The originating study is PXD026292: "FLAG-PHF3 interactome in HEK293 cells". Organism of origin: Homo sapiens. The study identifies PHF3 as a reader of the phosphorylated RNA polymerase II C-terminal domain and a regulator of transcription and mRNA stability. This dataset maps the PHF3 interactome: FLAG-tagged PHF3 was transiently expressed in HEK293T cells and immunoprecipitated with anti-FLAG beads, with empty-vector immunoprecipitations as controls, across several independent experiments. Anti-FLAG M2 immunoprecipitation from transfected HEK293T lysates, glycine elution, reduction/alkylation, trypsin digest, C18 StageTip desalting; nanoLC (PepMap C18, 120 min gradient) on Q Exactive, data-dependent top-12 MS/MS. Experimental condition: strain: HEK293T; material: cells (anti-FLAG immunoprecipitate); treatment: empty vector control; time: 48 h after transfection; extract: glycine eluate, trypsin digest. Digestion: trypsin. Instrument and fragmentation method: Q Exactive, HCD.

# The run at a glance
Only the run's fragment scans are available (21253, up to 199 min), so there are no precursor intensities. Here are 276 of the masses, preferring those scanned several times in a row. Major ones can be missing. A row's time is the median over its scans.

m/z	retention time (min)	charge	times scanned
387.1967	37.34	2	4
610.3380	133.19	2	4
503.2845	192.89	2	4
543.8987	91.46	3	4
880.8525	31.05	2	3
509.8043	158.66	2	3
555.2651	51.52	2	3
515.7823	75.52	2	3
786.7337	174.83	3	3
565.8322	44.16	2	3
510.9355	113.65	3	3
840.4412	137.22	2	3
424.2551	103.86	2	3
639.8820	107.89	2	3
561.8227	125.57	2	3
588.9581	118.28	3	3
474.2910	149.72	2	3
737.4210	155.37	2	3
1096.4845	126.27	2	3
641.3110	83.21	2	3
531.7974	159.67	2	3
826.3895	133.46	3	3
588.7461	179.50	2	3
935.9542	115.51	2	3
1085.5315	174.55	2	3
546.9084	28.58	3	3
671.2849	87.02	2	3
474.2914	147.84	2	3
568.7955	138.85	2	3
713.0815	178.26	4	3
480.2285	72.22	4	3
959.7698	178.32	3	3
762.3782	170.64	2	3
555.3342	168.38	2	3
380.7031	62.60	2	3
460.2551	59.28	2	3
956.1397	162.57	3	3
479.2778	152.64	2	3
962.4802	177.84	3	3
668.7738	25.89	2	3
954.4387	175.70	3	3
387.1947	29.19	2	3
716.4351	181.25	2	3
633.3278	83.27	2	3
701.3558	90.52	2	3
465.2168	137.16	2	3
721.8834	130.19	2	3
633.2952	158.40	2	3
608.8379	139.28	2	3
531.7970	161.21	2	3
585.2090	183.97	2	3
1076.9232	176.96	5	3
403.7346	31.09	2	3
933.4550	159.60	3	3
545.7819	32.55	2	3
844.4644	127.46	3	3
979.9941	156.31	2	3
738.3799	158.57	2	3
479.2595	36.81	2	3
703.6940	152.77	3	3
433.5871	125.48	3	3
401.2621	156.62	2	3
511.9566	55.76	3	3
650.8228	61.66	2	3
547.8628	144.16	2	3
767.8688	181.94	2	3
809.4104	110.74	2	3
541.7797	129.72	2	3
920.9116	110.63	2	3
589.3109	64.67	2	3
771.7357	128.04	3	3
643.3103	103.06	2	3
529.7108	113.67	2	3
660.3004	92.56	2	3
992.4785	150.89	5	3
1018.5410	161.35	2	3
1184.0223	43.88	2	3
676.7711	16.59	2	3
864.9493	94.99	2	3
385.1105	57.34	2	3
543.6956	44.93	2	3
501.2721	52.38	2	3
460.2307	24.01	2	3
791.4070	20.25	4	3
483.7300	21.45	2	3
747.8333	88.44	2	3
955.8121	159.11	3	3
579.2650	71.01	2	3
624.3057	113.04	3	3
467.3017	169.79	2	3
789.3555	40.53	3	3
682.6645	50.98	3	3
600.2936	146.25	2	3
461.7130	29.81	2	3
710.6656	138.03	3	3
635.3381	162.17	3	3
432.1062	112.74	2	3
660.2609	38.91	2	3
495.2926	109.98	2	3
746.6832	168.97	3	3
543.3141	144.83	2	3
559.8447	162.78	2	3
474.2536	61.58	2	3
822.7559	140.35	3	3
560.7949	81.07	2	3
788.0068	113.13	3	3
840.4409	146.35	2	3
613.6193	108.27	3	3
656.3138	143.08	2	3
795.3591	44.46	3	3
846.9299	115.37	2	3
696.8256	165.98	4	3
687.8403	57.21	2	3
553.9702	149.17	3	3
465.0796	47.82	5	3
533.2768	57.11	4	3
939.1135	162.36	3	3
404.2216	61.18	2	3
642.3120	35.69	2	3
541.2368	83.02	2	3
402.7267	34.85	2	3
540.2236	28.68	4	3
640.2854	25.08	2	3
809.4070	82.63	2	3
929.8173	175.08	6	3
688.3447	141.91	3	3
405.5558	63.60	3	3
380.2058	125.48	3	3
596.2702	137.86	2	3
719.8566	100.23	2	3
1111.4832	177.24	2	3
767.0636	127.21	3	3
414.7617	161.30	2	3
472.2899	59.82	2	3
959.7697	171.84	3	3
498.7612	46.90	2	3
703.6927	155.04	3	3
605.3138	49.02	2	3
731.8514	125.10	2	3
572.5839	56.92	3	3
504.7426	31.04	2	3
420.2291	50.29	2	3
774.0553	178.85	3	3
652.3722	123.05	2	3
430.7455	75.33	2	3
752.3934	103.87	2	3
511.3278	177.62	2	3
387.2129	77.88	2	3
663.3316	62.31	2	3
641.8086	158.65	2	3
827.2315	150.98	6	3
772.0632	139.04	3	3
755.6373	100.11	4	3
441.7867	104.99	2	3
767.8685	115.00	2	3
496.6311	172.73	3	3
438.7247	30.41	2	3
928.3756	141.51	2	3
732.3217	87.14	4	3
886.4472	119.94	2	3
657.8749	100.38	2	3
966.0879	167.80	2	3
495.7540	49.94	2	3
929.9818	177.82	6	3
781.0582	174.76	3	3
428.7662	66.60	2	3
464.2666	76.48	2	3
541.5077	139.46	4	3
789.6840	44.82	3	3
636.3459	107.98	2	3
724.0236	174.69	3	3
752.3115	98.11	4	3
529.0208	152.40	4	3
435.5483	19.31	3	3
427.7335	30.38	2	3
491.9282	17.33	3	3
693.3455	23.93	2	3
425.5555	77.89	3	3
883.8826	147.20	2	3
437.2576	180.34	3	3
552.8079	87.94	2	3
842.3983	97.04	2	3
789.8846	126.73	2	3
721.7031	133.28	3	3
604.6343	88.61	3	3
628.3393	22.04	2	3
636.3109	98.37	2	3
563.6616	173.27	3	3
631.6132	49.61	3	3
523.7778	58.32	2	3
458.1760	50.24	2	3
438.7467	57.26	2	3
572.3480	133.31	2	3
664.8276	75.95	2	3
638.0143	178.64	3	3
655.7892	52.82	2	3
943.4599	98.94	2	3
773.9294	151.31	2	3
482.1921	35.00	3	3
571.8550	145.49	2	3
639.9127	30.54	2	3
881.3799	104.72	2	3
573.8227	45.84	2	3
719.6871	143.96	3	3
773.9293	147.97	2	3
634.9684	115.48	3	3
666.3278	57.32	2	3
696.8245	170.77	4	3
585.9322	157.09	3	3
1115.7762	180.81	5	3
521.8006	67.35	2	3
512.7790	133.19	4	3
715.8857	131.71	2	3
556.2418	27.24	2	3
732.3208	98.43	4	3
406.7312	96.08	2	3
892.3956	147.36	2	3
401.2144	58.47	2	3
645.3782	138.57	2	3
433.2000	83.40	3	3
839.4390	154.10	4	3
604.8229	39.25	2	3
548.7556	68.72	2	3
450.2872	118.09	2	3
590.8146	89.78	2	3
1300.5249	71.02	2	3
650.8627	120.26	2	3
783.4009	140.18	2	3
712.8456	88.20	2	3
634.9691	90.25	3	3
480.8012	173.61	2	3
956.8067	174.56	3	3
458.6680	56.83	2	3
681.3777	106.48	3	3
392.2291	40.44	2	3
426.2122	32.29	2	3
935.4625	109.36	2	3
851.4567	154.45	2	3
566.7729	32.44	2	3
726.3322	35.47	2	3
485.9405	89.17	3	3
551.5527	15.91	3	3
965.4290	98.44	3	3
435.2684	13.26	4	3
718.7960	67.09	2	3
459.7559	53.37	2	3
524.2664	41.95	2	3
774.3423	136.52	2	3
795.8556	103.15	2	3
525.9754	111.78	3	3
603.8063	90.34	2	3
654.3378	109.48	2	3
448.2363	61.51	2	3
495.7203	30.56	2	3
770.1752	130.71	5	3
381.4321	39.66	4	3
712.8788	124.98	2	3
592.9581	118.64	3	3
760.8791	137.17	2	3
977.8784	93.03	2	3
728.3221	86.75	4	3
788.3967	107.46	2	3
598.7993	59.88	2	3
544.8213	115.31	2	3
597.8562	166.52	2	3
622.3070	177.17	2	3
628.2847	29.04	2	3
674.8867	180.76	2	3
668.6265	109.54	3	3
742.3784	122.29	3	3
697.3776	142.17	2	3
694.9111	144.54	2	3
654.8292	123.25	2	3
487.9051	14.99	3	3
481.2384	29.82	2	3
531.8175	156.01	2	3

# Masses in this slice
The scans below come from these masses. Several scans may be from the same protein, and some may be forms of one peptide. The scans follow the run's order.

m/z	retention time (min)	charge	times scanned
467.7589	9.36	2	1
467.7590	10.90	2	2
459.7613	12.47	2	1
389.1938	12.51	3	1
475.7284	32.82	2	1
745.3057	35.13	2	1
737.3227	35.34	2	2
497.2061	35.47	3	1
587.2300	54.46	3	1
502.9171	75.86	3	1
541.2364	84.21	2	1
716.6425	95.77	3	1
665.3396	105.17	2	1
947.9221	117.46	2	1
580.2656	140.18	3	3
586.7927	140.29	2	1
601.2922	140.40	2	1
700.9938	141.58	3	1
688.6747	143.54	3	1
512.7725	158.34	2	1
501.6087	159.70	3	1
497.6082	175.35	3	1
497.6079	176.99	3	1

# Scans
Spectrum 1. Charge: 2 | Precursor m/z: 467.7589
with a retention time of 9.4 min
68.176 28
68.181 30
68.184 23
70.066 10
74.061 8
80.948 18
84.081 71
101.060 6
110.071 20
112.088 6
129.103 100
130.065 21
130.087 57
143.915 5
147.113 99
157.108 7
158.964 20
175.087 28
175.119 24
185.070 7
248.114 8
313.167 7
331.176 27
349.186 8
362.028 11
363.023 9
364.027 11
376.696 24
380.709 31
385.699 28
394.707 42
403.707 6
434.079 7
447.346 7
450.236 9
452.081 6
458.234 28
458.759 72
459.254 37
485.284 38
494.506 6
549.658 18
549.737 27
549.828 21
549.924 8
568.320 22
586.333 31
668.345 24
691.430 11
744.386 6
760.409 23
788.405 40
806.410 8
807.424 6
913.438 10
Candidates:
  RKAETW(ox)K [90%]
Protein: Serine/threonine-protein kinase 38 (STK38, Q15208) (or a close relative)
Fragment assignments: 74.061 is T immonium | 84.081 is K-17 immonium | 112.088 is R-17 immonium | 129.103 is y(1)-18 | 130.087 is y(1)-17 | 147.113 is y(1) | 331.176 is y(2)-18 | 349.186 is y(2) | 385.699 is b(6)-18^2+ | 394.707 is b(6)^2+ | 450.236 is y(3) | 458.759 is precursor-18^2+ | 485.284 is b(4) | 568.320 is b(5)-18 | 586.333 is b(5) | 760.409 is a(6) | 788.405 is b(6)

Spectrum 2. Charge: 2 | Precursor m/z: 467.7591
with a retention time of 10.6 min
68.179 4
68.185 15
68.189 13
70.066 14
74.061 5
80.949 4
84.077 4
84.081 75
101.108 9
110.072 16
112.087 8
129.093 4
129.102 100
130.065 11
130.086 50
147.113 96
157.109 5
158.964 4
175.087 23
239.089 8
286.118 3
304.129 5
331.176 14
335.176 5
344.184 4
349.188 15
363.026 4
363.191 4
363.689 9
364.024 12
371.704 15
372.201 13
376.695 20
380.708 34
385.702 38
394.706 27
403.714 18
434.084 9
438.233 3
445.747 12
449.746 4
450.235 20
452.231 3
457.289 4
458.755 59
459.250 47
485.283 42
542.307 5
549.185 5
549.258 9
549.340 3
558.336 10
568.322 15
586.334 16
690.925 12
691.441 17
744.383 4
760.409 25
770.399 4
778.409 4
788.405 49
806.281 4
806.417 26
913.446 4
Same precursor as scan 1. Shared peaks include that scan's b(4), b(5), b(6), b(6)^2+, y(1), y(2) and y(3).
Candidates:
  RKAETW(ox)K [90%]
Protein: Serine/threonine-protein kinase 38 (STK38, Q15208) (or a close relative)
Fragment assignments: 74.061 is T immonium | 84.081 is K-17 immonium | 101.108 is K immonium | 112.087 is R-17 immonium | 129.102 is y(1)-18 | 130.086 is y(1)-17 | 147.113 is y(1) | 286.118 is internal TW(ox)-18 | 304.129 is internal TW(ox) | 331.176 is y(2)-18 | 349.188 is y(2) | 385.702 is b(6)-18^2+ | 394.706 is b(6)^2+ | 450.235 is y(3) | 457.289 is a(4) | 458.755 is precursor-18^2+ | 459.250 is precursor-17^2+ | 485.283 is b(4) | 558.336 is a(5) | 568.322 is b(5)-18 | 586.334 is b(5) | 760.409 is a(6) | 770.399 is b(6)-18 | 778.409 is y(6) | 788.405 is b(6)

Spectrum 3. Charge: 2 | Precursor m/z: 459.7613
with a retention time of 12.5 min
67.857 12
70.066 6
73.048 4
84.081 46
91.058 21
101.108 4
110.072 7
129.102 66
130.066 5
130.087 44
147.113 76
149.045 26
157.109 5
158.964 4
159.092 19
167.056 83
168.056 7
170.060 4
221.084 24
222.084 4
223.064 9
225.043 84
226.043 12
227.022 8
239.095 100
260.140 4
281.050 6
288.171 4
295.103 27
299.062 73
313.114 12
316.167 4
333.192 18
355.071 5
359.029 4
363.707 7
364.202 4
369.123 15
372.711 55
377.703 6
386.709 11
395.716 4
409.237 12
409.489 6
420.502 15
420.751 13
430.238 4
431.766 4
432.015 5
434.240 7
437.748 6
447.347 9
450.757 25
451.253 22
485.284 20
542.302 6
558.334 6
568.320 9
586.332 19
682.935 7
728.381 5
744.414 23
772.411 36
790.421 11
Compared with scan 1, this peptide measures about 16.00 Da lighter. Shared peaks include that scan's b(4), b(5) and y(1). Moved by the same mass, divided by the ion's charge: that scan's b(6) to 772.411, b(6)^2+ to 386.709, y(2) to 333.192, y(3) to 434.240.
Candidates:
  RKAETWK [90%]
Protein: Serine/threonine-protein kinase 38 (STK38, Q15208) (or a close relative)
Fragment assignments: 84.081 is K-17 immonium | 101.108 is K immonium | 129.102 is y(1)-18 | 130.087 is y(1)-17 | 147.113 is y(1) | 159.092 is W immonium | 316.167 is y(2)-17 | 333.192 is y(2) | 377.703 is b(6)-18^2+ | 386.709 is b(6)^2+ | 434.240 is y(3) | 450.757 is precursor-18^2+ | 451.253 is precursor-17^2+ | 485.284 is b(4) | 558.334 is a(5) | 568.320 is b(5)-18 | 586.332 is b(5) | 744.414 is a(6) | 772.411 is b(6)

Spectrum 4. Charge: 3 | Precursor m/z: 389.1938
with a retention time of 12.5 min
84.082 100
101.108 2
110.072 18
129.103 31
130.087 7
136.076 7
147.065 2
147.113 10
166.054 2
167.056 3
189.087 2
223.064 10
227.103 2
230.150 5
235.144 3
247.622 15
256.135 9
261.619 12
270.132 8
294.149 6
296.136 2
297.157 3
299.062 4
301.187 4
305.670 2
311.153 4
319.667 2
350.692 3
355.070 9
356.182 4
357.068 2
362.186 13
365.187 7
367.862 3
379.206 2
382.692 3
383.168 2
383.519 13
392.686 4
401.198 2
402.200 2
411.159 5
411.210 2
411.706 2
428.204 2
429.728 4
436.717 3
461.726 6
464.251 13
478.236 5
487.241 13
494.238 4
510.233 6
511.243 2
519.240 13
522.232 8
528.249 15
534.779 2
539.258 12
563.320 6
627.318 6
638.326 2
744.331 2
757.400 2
Candidates:
  KDTGHVYAM(ox)K [99%]
Protein: Serine/threonine-protein kinase 38 (STK38, Q15208)
Fragment assignments: 84.082 is K-17 immonium | 101.108 is a(1) | 110.072 is H immonium | 129.103 is y(1)-18 | 130.087 is y(1)-17 | 136.076 is Y immonium | 147.113 is y(1) | 227.103 is b(2)-17 | 230.150 is y(2)-64 | 261.619 is b(5)-17^2+ | 270.132 is b(5)^2+ | 294.149 is y(2) | 296.136 is internal TGH | 301.187 is y(3)-64 | 311.153 is b(6)-17^2+ | 319.667 is b(6)^2+ | 350.692 is y(6)-64^2+ | 365.187 is y(3) | 367.862 is precursor-64^3+ | 382.692 is y(6)^2+ | 383.519 is precursor-17^3+ | 392.686 is b(7)-17^2+ | 401.198 is b(7)^2+ | 402.200 is b(4) | 428.204 is b(8)-17^2+ | 429.728 is y(8)-64^2+ | 436.717 is b(8)^2+ | 461.726 is y(8)^2+ | 464.251 is y(4)-64 | 487.241 is y(9)-64^2+ | 510.233 is b(9)^2+ | 519.240 is y(9)^2+ | 522.232 is b(5)-17 | 528.249 is y(4) | 539.258 is b(5) | 563.320 is y(5)-64 | 627.318 is y(5) | 638.326 is b(6) | 757.400 is y(7)-64

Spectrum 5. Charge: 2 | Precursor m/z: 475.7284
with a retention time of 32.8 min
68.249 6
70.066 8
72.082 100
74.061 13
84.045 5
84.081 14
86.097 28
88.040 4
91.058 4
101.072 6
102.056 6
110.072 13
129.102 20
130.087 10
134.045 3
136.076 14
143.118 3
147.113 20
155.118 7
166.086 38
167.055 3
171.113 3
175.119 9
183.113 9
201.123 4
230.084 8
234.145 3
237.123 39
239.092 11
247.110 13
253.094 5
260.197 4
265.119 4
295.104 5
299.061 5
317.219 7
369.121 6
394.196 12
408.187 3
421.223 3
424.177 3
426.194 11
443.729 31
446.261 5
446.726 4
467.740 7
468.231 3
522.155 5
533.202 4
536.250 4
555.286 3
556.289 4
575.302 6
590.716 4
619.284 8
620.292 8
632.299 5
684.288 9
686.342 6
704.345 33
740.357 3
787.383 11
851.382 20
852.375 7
Candidates:
  VM(ox)EEEGLK [99%]
Protein: Serine/threonine-protein kinase 38 (STK38, Q15208)
Fragment assignments: 72.082 is V immonium | 84.045 is E-18 immonium | 84.081 is K-17 immonium | 86.097 is L/I immonium | 102.056 is E immonium | 129.102 is y(1)-18 | 130.087 is y(1)-17 | 147.113 is y(1) | 183.113 is b(2)-64 | 247.110 is b(2) | 260.197 is y(2) | 317.219 is y(3) | 394.196 is y(7)-64^2+ | 426.194 is y(7)^2+ | 443.729 is precursor-64^2+ | 446.261 is y(4) | 575.302 is y(5) | 704.345 is y(6) | 787.383 is y(7)-64 | 851.382 is y(7)

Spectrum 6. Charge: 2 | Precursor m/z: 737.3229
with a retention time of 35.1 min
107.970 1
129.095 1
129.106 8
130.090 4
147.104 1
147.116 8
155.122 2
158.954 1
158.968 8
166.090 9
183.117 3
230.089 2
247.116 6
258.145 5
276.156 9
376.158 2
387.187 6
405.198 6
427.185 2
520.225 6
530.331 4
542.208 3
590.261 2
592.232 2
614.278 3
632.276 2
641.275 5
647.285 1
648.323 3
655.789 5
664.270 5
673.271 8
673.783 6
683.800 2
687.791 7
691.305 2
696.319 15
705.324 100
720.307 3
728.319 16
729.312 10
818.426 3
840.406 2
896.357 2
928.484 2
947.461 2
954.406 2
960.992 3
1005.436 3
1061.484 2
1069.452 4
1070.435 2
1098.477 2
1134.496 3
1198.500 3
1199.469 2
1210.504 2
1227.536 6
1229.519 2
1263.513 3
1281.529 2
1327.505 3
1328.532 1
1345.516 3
Compared with scan 5, the neutral mass is about 523.19 Da heavier. Recurring here: that scan's b(2). Shifted by that mass, divided by the ion's charge: that scan's y(5) to 1098.477 (y(9) here), y(6) to 1227.536 (y(10) here), y(7)^2+ to 687.791 (y(11)^2+ here).
Candidates:
  VM(ox)EEEGLKDEEK and a sodium ion in place of a proton (+21.982 Da), position not fixed by the fragments [90%]
Protein: Serine/threonine-protein kinase 38 (STK38, Q15208)
Fragment assignments: 247.116 is b(2) | 258.145 is y(2)-18 | 276.156 is y(2) | 376.158 is b(3) | 387.187 is y(3)-18 | 405.198 is y(3) | 520.225 is y(4) | 614.278 is y(10)^2+ | 648.323 is y(5) | 655.789 is y(11)-64^2+ | 664.270 is b(11)^2+ | 687.791 is y(11)^2+ | 705.324 is precursor-64^2+ | 728.319 is precursor-18^2+ | 818.426 is y(7) | 947.461 is y(8) | 954.406 is b(8) | 1069.452 is b(9) | 1098.477 is y(9) | 1134.496 is b(10)-64 | 1198.500 is b(10) | 1210.504 is y(10)-17 | 1227.536 is y(10)

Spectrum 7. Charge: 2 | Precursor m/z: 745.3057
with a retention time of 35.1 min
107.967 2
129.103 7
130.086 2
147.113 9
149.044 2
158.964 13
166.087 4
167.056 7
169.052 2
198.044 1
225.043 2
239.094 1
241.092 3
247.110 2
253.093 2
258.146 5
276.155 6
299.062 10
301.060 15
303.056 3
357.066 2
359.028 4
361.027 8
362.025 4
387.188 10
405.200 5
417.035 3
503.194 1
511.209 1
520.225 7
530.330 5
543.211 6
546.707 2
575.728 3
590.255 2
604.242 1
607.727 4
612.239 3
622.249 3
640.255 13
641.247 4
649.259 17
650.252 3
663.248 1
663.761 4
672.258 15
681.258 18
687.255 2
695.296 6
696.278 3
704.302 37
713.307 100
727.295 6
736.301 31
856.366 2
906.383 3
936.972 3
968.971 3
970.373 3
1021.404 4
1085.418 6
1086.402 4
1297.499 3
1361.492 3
Candidates:
  VM(ox)EEEGLKDEEK and a calcium ion in place of two protons (+37.947 Da), position not fixed by the fragments [40%]
Protein: Serine/threonine-protein kinase 38 (STK38, Q15208), if the peptide is right
Fragment assignments: 129.103 is y(1)-18 | 130.086 is y(1)-17 | 147.113 is y(1) | 247.110 is b(2) | 258.146 is y(2)-18 | 276.155 is y(2) | 387.188 is y(3)-18 | 405.200 is y(3) | 503.194 is y(4)-17 | 520.225 is y(4) | 543.211 is b(9)^2+ | 607.727 is b(10)^2+ | 622.249 is y(10)^2+ | 663.248 is b(11)-18^2+ | 672.258 is b(11)^2+ | 687.255 is y(11)-17^2+ | 713.307 is precursor-64^2+ | 736.301 is precursor-18^2+ | 906.383 is b(8)-64 | 970.373 is b(8) | 1085.418 is b(9)

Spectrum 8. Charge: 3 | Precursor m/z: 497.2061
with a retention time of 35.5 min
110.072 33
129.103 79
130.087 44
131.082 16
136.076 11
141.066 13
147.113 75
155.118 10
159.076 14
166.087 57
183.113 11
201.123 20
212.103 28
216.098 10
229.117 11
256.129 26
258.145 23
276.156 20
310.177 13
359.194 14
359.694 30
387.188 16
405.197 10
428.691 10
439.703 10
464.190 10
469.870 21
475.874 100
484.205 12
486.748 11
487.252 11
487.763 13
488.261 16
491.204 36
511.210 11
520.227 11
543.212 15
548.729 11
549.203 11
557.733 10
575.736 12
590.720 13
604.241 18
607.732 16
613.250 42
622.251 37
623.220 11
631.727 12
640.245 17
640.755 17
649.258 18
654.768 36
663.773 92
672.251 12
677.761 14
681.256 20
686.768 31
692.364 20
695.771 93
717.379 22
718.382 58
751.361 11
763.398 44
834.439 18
Compared with scan 6, the neutral mass is about 15.97 Da heavier. Recurring here: that scan's y(2), y(3) and y(4). Moved by the same mass, divided by the ion's charge: scan 6's b(11)^2+ to 672.251, y(10)^2+ to 622.251, y(11)^2+ to 695.771.
Candidates:
  VM(ox)EEEGLKDEEK and a calcium ion in place of two protons (+37.947 Da), position not fixed by the fragments [90%]
Protein: Serine/threonine-protein kinase 38 (STK38, Q15208)
Fragment assignments: 129.103 is y(1)-18 | 130.087 is y(1)-17 | 147.113 is y(1) | 183.113 is b(2)-64 | 258.145 is y(2)-18 | 276.156 is y(2) | 387.188 is y(3)-18 | 405.197 is y(3) | 475.874 is precursor-64^3+ | 484.205 is y(8)-18^2+ | 491.204 is precursor-18^3+ | 520.227 is y(4) | 543.212 is b(9)^2+ | 548.729 is y(9)-18^2+ | 557.733 is y(9)^2+ | 607.732 is b(10)^2+ | 613.250 is y(10)-18^2+ | 622.251 is y(10)^2+ | 663.773 is y(11)-64^2+ | 672.251 is b(11)^2+ | 686.768 is y(11)-18^2+ | 695.771 is y(11)^2+

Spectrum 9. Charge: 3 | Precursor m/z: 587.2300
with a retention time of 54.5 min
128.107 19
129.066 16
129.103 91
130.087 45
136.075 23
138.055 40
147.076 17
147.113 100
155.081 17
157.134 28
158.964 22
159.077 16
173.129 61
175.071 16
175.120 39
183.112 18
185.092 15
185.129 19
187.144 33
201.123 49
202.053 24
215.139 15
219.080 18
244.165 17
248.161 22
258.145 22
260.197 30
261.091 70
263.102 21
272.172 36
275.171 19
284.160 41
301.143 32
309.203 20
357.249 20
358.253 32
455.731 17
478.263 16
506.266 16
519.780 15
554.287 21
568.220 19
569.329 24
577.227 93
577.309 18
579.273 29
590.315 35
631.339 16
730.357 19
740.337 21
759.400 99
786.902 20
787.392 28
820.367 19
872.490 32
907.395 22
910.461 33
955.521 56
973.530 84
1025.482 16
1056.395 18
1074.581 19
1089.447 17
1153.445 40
Candidates:
  (ac)-AM(ox)TGSTPC(mmts)SSM(ox)SNHTK [90%]
Protein: Serine/threonine-protein kinase 38 (STK38, Q15208)
Fragment assignments: 129.103 is y(1)-18 | 130.087 is y(1)-17 | 147.113 is y(1) | 248.161 is y(2) | 261.091 is b(2) | 568.220 is y(10)-18^2+ | 577.227 is y(10)^2+ | 820.367 is y(7) | 907.395 is y(8) | 1056.395 is y(9) | 1089.447 is y(10)-64 | 1153.445 is y(10)

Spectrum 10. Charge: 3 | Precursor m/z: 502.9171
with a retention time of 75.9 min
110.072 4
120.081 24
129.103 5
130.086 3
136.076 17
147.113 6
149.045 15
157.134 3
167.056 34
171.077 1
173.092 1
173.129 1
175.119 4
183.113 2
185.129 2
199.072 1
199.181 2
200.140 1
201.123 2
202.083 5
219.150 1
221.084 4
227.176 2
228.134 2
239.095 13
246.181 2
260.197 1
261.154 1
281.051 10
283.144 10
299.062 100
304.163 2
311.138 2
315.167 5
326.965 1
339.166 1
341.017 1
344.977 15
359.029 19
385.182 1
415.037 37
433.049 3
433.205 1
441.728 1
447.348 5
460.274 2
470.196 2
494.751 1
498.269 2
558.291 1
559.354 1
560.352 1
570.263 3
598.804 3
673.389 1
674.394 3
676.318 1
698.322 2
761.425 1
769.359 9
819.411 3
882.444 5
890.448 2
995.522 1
Candidates:
  FYSNLIAQHEER [99%]
Protein: Serine/threonine-protein kinase 38 (STK38, Q15208)
Fragment assignments: 110.072 is H immonium | 120.081 is F immonium | 136.076 is Y immonium | 175.119 is y(1) | 283.144 is a(2) | 304.163 is y(2) | 311.138 is b(2) | 315.167 is internal SNL | 385.182 is y(6)^2+ | 433.205 is y(3) | 441.728 is y(7)^2+ | 498.269 is y(8)^2+ | 570.263 is y(4) | 598.804 is y(10)^2+ | 698.322 is y(5) | 769.359 is y(6) | 882.444 is y(7) | 995.522 is y(8)

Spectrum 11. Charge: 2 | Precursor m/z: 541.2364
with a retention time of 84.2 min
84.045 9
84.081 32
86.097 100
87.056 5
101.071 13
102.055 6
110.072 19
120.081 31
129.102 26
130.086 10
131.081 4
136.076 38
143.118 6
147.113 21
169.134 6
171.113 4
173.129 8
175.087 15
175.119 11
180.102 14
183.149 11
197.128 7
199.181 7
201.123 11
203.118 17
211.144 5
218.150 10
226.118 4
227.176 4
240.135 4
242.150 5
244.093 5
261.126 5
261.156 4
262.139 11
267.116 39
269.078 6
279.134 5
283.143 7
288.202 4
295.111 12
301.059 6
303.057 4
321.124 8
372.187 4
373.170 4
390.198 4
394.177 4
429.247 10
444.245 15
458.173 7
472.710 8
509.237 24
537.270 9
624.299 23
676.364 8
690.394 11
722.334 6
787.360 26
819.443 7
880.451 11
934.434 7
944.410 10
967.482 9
Candidates:
  M(ox)FYSFQDK [99%]
Protein: Serine/threonine-protein kinase 38 (STK38, Q15208) (or a close relative)
Fragment assignments: 84.045 is Q-17 immonium | 84.081 is K-17 immonium | 101.071 is Q immonium | 120.081 is F immonium | 129.102 is y(1)-18 | 130.086 is y(1)-17 | 136.076 is Y immonium | 147.113 is y(1) | 262.139 is y(2) | 267.116 is a(2) | 295.111 is b(2) | 372.187 is y(3)-18 | 373.170 is y(3)-17 | 390.198 is y(3) | 394.177 is b(3)-64 | 458.173 is b(3) | 509.237 is precursor-64^2+ | 537.270 is y(4) | 624.299 is y(5) | 787.360 is y(6) | 934.434 is y(7)

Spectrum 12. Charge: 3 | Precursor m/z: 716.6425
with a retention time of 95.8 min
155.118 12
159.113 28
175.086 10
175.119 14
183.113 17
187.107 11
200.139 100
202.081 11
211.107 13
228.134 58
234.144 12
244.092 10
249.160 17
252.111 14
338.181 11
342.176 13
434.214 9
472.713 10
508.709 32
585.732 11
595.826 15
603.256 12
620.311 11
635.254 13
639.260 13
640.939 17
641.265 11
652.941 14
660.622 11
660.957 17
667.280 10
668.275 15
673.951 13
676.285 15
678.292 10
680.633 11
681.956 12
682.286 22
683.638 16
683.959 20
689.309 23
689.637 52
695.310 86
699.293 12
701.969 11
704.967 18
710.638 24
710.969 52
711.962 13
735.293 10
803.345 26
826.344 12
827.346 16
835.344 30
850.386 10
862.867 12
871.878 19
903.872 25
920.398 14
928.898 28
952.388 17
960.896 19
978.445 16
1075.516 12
Candidates: no reliable match

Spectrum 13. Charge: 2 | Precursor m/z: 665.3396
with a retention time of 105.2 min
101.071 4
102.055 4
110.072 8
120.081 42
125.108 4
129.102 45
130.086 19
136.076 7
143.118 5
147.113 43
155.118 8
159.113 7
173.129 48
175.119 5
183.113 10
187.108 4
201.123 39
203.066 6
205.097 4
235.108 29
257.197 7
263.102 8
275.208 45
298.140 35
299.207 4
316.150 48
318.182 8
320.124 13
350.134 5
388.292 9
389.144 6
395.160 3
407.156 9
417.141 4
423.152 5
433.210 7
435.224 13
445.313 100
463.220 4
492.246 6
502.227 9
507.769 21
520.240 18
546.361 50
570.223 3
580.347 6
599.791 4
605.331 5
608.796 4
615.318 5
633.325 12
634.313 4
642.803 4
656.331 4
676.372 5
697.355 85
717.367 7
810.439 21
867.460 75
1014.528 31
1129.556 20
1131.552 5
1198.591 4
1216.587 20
Candidates:
  LSDFGLC(triox)TGLKK [90%]
Protein: Serine/threonine-protein kinase 38 (STK38, Q15208) (or a close relative)
Fragment assignments: 120.081 is F immonium | 129.102 is y(1)-18 | 130.086 is y(1)-17 | 147.113 is y(1) | 173.129 is a(2) | 183.113 is b(2)-18 | 201.123 is b(2) | 203.066 is internal SD | 205.097 is internal FG | 235.108 is internal DF-28 | 257.197 is y(2)-18 | 263.102 is internal DF | 275.208 is y(2) | 298.140 is b(3)-18 | 299.207 is internal GLK | 316.150 is b(3) | 318.182 is internal FGL | 320.124 is internal DFG | 350.134 is internal SDF | 388.292 is y(3) | 407.156 is internal SDFG | 423.152 is internal GLC(triox)T | 433.210 is internal DFGL | 435.224 is a(4) | 445.313 is y(4) | 463.220 is b(4) | 492.246 is a(5) | 502.227 is b(5)-18 | 507.769 is y(9)^2+ | 520.240 is b(5) | 546.361 is y(5) | 599.791 is y(11)-18^2+ | 605.331 is a(6) | 608.796 is y(11)^2+ | 615.318 is b(6)-18 | 633.325 is b(6) | 656.331 is precursor-18^2+ | 697.355 is y(6) | 810.439 is y(7) | 867.460 is y(8) | 1014.528 is y(9) | 1129.556 is y(10) | 1216.587 is y(11)

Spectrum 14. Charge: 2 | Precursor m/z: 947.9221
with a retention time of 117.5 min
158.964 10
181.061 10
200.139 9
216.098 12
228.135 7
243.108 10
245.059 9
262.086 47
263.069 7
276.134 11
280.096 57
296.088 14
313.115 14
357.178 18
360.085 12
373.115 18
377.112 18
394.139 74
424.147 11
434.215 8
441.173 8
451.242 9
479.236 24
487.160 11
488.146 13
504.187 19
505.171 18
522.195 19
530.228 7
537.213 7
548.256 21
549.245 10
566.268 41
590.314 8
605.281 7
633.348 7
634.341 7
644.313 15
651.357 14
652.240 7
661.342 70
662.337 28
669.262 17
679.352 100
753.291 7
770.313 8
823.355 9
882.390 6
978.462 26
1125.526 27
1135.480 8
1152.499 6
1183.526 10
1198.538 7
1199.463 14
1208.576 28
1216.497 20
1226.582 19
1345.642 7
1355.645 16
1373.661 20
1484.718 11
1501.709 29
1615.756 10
Candidates:
  NLNHSLPSDFTFQNM(ox)N [99%]
Protein: Serine/threonine-protein kinase 38 (STK38, Q15208)
Fragment assignments: 200.139 is a(2) | 216.098 is y(2)-64 | 228.135 is b(2) | 243.108 is internal QN | 262.086 is y(2)-18 | 263.069 is y(2)-17 | 276.134 is internal FQ | 280.096 is y(2) | 377.112 is y(3)-17 | 394.139 is y(3) | 451.242 is a(4) | 479.236 is b(4) | 504.187 is y(4)-18 | 505.171 is y(4)-17 | 522.195 is y(4) | 537.213 is internal FQNM(ox) | 548.256 is b(5)-18 | 549.245 is b(5)-17 | 566.268 is b(5) | 605.281 is b(11)-17^2+ | 651.357 is a(6) | 652.240 is y(5)-17 | 661.342 is b(6)-18 | 669.262 is y(5) | 679.352 is b(6) | 753.291 is y(6)-17 | 770.313 is y(6) | 882.390 is y(15)-17^2+ | 978.462 is b(9) | 1125.526 is b(10) | 1152.499 is y(10)-64 | 1199.463 is y(10)-17 | 1208.576 is b(11)-18 | 1216.497 is y(10) | 1226.582 is b(11) | 1355.645 is b(12)-18 | 1373.661 is b(12) | 1501.709 is b(13) | 1615.756 is b(14)

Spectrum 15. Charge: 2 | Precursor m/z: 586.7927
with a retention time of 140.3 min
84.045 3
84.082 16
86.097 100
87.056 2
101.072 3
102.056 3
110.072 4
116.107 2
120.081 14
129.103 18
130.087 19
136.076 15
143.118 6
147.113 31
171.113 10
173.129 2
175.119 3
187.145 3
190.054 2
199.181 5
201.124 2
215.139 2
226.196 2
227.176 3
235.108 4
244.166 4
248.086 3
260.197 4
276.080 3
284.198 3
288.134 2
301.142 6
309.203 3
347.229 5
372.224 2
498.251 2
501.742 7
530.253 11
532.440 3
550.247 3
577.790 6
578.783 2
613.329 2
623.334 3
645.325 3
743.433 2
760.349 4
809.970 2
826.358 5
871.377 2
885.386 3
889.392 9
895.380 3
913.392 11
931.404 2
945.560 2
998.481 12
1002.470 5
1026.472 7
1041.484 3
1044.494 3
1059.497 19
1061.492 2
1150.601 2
Candidates:
  LGLEDFESLK plus a sodium ion in place of a proton (+21.982 Da), site not determined [90%]
Protein: Serine/threonine-protein kinase 38 (STK38, Q15208)
Fragment assignments: 84.045 is E-18 immonium | 84.082 is K-17 immonium | 86.097 is L/I immonium | 102.056 is E immonium | 120.081 is F immonium | 129.103 is y(1)-18 | 130.087 is y(1)-17 | 143.118 is a(2) | 147.113 is y(1) | 171.113 is b(2) | 173.129 is internal SL-28 | 201.124 is internal SL | 260.197 is y(2) | 284.198 is b(3) | 347.229 is y(3) | 501.742 is y(8)^2+ | 530.253 is y(9)^2+ | 550.247 is b(5) | 577.790 is precursor-18^2+ | 623.334 is y(5) | 760.349 is y(6) | 826.358 is b(7) | 871.377 is y(7)-18 | 889.392 is y(7) | 895.380 is b(8)-18 | 913.392 is b(8) | 998.481 is a(9) | 1002.470 is y(8) | 1026.472 is b(9) | 1041.484 is y(9)-18 | 1059.497 is y(9)

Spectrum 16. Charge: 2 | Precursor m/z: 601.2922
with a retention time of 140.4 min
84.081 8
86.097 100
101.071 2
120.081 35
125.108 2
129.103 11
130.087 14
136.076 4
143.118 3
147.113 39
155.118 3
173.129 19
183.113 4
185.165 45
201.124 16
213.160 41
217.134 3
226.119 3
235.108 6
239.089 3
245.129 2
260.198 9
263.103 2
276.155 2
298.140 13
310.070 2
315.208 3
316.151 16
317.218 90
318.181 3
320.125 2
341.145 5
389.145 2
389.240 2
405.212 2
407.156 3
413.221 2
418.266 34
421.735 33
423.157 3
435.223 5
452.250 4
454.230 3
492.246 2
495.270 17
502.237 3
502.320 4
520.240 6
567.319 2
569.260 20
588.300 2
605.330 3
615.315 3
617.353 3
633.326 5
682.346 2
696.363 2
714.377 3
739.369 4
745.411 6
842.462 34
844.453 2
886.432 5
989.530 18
Against scan 13, the neutral mass is about 128.09 Da lighter. Recurring here: scan 13's b(2), b(3), b(5), b(6) and y(1). Moved by the same mass: scan 13's y(3) to 260.198 (y(2) here), y(4) to 317.218 (y(3) here), y(5) to 418.266 (y(4) here), y(6) to 569.260 (y(5) here), y(7) to 682.346 (y(6) here).
Candidates:
  LSDFGLC(triox)TGLK [90%]
Protein: Serine/threonine-protein kinase 38 (STK38, Q15208) (or a close relative)
Fragment assignments: 84.081 is K-17 immonium | 86.097 is L/I immonium | 120.081 is F immonium | 129.103 is y(1)-18 | 130.087 is y(1)-17 | 147.113 is y(1) | 173.129 is a(2) | 183.113 is b(2)-18 | 201.124 is b(2) | 235.108 is internal DF-28 | 260.198 is y(2) | 263.103 is internal DF | 298.140 is b(3)-18 | 310.070 is internal C(triox)TG | 316.151 is b(3) | 317.218 is y(3) | 318.181 is internal FGL | 320.125 is internal DFG | 407.156 is internal SDFG | 418.266 is y(4) | 423.157 is internal GLC(triox)T | 492.246 is a(5) | 520.240 is b(5) | 569.260 is y(5) | 605.330 is a(6) | 615.315 is b(6)-18 | 633.326 is b(6) | 682.346 is y(6) | 739.369 is y(7) | 886.432 is y(8)

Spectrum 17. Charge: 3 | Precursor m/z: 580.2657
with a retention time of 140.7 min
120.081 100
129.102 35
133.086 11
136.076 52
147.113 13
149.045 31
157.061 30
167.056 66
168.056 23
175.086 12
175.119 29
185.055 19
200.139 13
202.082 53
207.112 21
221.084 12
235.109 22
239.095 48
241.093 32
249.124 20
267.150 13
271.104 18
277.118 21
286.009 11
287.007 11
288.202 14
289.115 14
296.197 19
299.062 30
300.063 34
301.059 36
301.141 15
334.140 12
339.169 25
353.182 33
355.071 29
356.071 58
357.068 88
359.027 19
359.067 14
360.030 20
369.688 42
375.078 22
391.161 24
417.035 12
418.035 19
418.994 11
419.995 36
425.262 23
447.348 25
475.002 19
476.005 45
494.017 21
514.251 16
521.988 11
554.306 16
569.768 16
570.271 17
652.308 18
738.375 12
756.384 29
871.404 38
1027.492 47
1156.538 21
Candidates:
  SNSFFEGVDW(ox)EHIR [90%]
Protein: Serine/threonine-protein kinase 38 (STK38, Q15208)
Fragment assignments: 120.081 is F immonium | 175.119 is y(1) | 185.055 is b(2)-17 | 202.082 is b(2) | 271.104 is b(3)-18 | 288.202 is y(2) | 289.115 is b(3) | 334.140 is internal FEG | 369.688 is y(5)-18^2+ | 425.262 is y(3) | 514.251 is y(8)^2+ | 554.306 is y(4) | 569.768 is y(9)-18^2+ | 570.271 is y(9)-18^2+ M+1 | 652.308 is y(10)^2+ | 738.375 is y(5)-18 | 756.384 is y(5) | 871.404 is y(6) | 1027.492 is y(8) | 1156.538 is y(9)

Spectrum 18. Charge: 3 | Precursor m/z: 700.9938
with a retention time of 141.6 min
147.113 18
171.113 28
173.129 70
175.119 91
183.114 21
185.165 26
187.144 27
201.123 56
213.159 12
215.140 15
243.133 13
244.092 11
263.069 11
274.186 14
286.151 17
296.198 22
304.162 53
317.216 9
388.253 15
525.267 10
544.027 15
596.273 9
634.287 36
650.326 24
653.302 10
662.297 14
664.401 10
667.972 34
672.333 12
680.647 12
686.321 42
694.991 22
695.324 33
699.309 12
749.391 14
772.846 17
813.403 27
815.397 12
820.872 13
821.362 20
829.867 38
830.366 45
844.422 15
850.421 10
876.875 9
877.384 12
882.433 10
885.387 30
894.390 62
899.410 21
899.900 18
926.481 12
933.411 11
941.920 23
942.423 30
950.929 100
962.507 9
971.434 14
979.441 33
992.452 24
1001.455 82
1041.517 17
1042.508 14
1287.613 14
Candidates: unidentified

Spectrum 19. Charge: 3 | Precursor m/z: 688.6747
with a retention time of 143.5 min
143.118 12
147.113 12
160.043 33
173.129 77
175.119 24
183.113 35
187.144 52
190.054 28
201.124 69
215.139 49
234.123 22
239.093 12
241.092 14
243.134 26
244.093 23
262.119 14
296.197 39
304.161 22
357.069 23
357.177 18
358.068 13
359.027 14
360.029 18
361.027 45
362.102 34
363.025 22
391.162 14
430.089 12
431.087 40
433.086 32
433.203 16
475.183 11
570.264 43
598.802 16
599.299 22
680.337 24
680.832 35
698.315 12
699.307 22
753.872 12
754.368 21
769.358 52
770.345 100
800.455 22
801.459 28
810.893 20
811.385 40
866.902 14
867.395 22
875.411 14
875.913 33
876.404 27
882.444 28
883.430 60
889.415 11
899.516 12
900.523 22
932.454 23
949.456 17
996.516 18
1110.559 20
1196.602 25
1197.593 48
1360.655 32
Against scan 10, the neutral mass is about 557.27 Da heavier. The peaks in common include that scan's y(1), y(2), y(3) and y(4).
Candidates:
  VTLENFYSNLIAQ(deam)HEER [98%]
Protein: Serine/threonine-protein kinase 38 (STK38, Q15208)
Fragment assignments: 173.129 is a(2) | 175.119 is y(1) | 183.113 is b(2)-18 | 187.144 is internal TL-28 | 201.124 is b(2) | 215.139 is internal TL | 234.123 is internal NF-28 | 243.134 is internal LE | 244.093 is internal EN | 262.119 is internal NF | 296.197 is b(3)-18 | 304.161 is y(2) | 357.177 is internal LEN | 391.162 is internal ENF | 433.203 is y(3) | 570.264 is y(4) | 599.299 is y(10)^2+ | 680.832 is y(11)^2+ | 699.307 is y(5) | 754.368 is y(12)^2+ | 770.345 is y(6) | 811.385 is y(13)^2+ | 866.902 is y(14)-18^2+ | 867.395 is y(14)-17^2+ | 875.913 is y(14)^2+ | 883.430 is y(7) | 932.454 is y(15)^2+ | 996.516 is y(8) | 1110.559 is y(9) | 1197.593 is y(10) | 1360.655 is y(11)

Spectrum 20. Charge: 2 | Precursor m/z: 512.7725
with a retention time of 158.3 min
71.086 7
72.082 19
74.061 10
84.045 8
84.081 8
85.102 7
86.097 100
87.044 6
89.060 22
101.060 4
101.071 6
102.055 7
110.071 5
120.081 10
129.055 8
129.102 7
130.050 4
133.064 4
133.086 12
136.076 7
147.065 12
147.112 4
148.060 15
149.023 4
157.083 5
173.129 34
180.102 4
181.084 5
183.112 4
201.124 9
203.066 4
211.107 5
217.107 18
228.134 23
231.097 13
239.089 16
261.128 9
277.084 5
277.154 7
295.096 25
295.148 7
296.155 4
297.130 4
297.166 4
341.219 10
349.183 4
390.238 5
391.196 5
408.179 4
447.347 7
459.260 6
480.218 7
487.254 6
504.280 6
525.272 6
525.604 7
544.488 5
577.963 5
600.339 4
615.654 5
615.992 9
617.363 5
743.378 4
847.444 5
Candidates:
  LNLYLIM(ox)E [99%]
Protein: Serine/threonine-protein kinase 38 (STK38, Q15208)
Fragment assignments: 84.045 is E-18 immonium | 86.097 is L/I immonium | 102.055 is E immonium | 130.050 is y(1)-18 | 136.076 is Y immonium | 148.060 is y(1) | 211.107 is b(2)-17 | 228.134 is b(2) | 231.097 is y(2)-64 | 277.084 is y(2)-18 | 295.096 is y(2) | 341.219 is b(3) | 390.238 is internal LYL | 391.196 is internal NLY | 408.179 is y(3) | 487.254 is b(4)-17 | 504.280 is b(4) | 600.339 is b(5)-17 | 617.363 is b(5)

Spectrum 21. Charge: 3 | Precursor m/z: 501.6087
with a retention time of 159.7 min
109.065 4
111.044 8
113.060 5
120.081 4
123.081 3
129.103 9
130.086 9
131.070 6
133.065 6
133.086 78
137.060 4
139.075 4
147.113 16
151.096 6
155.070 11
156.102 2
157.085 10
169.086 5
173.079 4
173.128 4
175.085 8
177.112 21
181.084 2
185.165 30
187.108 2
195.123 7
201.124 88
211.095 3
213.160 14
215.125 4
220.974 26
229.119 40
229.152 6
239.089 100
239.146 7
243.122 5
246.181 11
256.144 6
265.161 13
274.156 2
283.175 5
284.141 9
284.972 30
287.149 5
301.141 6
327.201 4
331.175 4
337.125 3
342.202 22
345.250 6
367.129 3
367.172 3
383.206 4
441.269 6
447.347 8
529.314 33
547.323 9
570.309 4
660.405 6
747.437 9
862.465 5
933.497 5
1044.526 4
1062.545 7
Candidates:
  DILVEADSLW(ox)VVK [90%]
Protein: Serine/threonine-protein kinase 38 (STK38, Q15208)
Fragment assignments: 129.103 is y(1)-18 | 130.086 is y(1)-17 | 147.113 is y(1) | 173.128 is y(3)^2+ | 201.124 is a(2) | 229.119 is b(2) | 229.152 is y(2)-17 | 246.181 is y(2) | 342.202 is b(3) | 345.250 is y(3) | 441.269 is b(4) | 529.314 is y(4)-18 | 547.323 is y(4) | 570.309 is b(5) | 660.405 is y(5) | 747.437 is y(6) | 862.465 is y(7) | 933.497 is y(8) | 1044.526 is y(9)-18 | 1062.545 is y(9)

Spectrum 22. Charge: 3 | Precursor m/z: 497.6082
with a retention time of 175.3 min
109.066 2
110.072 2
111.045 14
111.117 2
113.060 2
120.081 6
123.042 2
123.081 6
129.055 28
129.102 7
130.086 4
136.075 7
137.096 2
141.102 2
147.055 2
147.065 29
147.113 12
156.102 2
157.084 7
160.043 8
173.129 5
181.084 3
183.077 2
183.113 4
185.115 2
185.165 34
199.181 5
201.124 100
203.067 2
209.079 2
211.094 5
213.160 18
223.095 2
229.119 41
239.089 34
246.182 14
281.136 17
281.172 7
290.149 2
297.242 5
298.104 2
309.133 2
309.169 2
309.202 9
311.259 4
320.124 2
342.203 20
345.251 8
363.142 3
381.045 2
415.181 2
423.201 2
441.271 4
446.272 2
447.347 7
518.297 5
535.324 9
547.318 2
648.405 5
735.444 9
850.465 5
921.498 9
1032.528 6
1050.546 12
Relative to scan 21, the neutral mass is about 12.00 Da lighter. The peaks in common include that scan's b(2), b(3), b(4), y(1), y(2), y(3) and y(3)^2+. Shifted by that mass: scan 21's y(4) to 535.324, y(5) to 648.405, y(6) to 735.444, y(7) to 850.465, y(8) to 921.498.
Candidates:
  DILVEADSLW(kyn)VVK [90%]
Protein: Serine/threonine-protein kinase 38 (STK38, Q15208)
Fragment assignments: 129.102 is y(1)-18 | 130.086 is y(1)-17 | 147.113 is y(1) | 173.129 is y(3)^2+ | 185.165 is internal LV-28 | 201.124 is a(2) | 203.067 is internal DS | 213.160 is internal LV | 229.119 is b(2) | 246.182 is y(2) | 290.149 is internal W(kyn)V | 342.203 is b(3) | 345.251 is y(3) | 415.181 is internal VEAD | 441.271 is b(4) | 518.297 is y(4)-17 | 535.324 is y(4) | 648.405 is y(5) | 735.444 is y(6) | 850.465 is y(7) | 921.498 is y(8) | 1032.528 is y(9)-18 | 1050.546 is y(9)

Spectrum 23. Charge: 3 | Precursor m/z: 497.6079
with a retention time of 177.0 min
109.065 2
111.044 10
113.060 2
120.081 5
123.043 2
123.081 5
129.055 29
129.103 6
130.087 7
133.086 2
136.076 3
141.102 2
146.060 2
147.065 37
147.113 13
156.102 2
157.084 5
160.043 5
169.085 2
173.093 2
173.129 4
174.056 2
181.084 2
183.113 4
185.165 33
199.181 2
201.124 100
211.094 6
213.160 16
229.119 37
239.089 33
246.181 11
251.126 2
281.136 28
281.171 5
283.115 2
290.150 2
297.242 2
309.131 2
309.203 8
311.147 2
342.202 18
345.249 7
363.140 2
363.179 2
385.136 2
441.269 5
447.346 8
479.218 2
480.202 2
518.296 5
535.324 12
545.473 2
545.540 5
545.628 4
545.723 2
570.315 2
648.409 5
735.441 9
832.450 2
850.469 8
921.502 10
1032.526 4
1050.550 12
Same precursor as scan 22, but 2 min later. The peaks in common include that scan's y(3), y(3)^2+, y(4), y(5), y(6), y(7), y(8) and y(9).
Candidates:
  DILVEADSLW(kyn)VVK [90%]
Protein: Serine/threonine-protein kinase 38 (STK38, Q15208)
Fragment assignments: 129.103 is y(1)-18 | 130.087 is y(1)-17 | 147.113 is y(1) | 173.129 is y(3)^2+ | 185.165 is internal LV-28 | 201.124 is a(2) | 213.160 is internal LV | 229.119 is b(2) | 246.181 is y(2) | 290.150 is internal W(kyn)V | 342.202 is b(3) | 345.249 is y(3) | 441.269 is b(4) | 518.296 is y(4)-17 | 535.324 is y(4) | 570.315 is b(5) | 648.409 is y(5) | 735.441 is y(6) | 832.450 is y(7)-18 | 850.469 is y(7) | 921.502 is y(8) | 1050.550 is y(9)

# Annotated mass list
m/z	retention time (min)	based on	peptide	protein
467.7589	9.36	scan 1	RKAETW(ox)K	STK38 (or a close relative)
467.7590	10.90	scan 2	RKAETW(ox)K	STK38 (or a close relative)
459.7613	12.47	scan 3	RKAETWK	STK38 (or a close relative)
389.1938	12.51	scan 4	KDTGHVYAM(ox)K	STK38
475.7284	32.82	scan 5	VM(ox)EEEGLK	STK38
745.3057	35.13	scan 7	VM(ox)EEEGLKDEEK, carrying a calcium ion in place of two protons (+37.947 Da) at an undetermined site (only a guess)	STK38, if the peptide is right
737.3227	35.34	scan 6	VM(ox)EEEGLKDEEK with a sodium ion in place of a proton (+21.982 Da); the site is not settled	STK38
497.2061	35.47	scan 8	VM(ox)EEEGLKDEEK with a calcium ion in place of two protons (+37.947 Da) (unlocalised)	STK38
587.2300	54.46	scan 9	(ac)-AM(ox)TGSTPC(mmts)SSM(ox)SNHTK	STK38
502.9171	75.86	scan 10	FYSNLIAQHEER	STK38
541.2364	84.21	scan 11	M(ox)FYSFQDK	STK38 (or a close relative)
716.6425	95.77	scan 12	not assigned	-
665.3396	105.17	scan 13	LSDFGLC(triox)TGLKK	STK38 (or a close relative)
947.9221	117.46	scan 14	NLNHSLPSDFTFQNM(ox)N	STK38
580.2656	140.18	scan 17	SNSFFEGVDW(ox)EHIR	STK38
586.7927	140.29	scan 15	LGLEDFESLK, carrying a sodium ion in place of a proton (+21.982 Da) at an undetermined site	STK38
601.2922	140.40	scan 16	LSDFGLC(triox)TGLK	STK38 (or a close relative)
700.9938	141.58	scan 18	not assigned	-
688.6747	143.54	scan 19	VTLENFYSNLIAQ(deam)HEER	STK38
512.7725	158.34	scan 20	LNLYLIM(ox)E	STK38
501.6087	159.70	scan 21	DILVEADSLW(ox)VVK	STK38
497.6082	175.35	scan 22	DILVEADSLW(kyn)VVK	STK38
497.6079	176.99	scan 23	DILVEADSLW(kyn)VVK	STK38

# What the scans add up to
- Scans 1, 2, 3, 4, 5, 6, 8, 9, 10, 11, 13, 14, 15, 16, 17, 19, 20, 21, 22 and 23: 15 peptides of Serine/threonine-protein kinase 38 (STK38, Q15208). These scans cover residues 2-17, 25-41, 51-62, 84-93, 109-118, 139-167, 228-239, 248-263, 266-272 and 378-391 of its 465 residues. 4 of the peptides could also come from a close relative. Scan 7 may belong here too.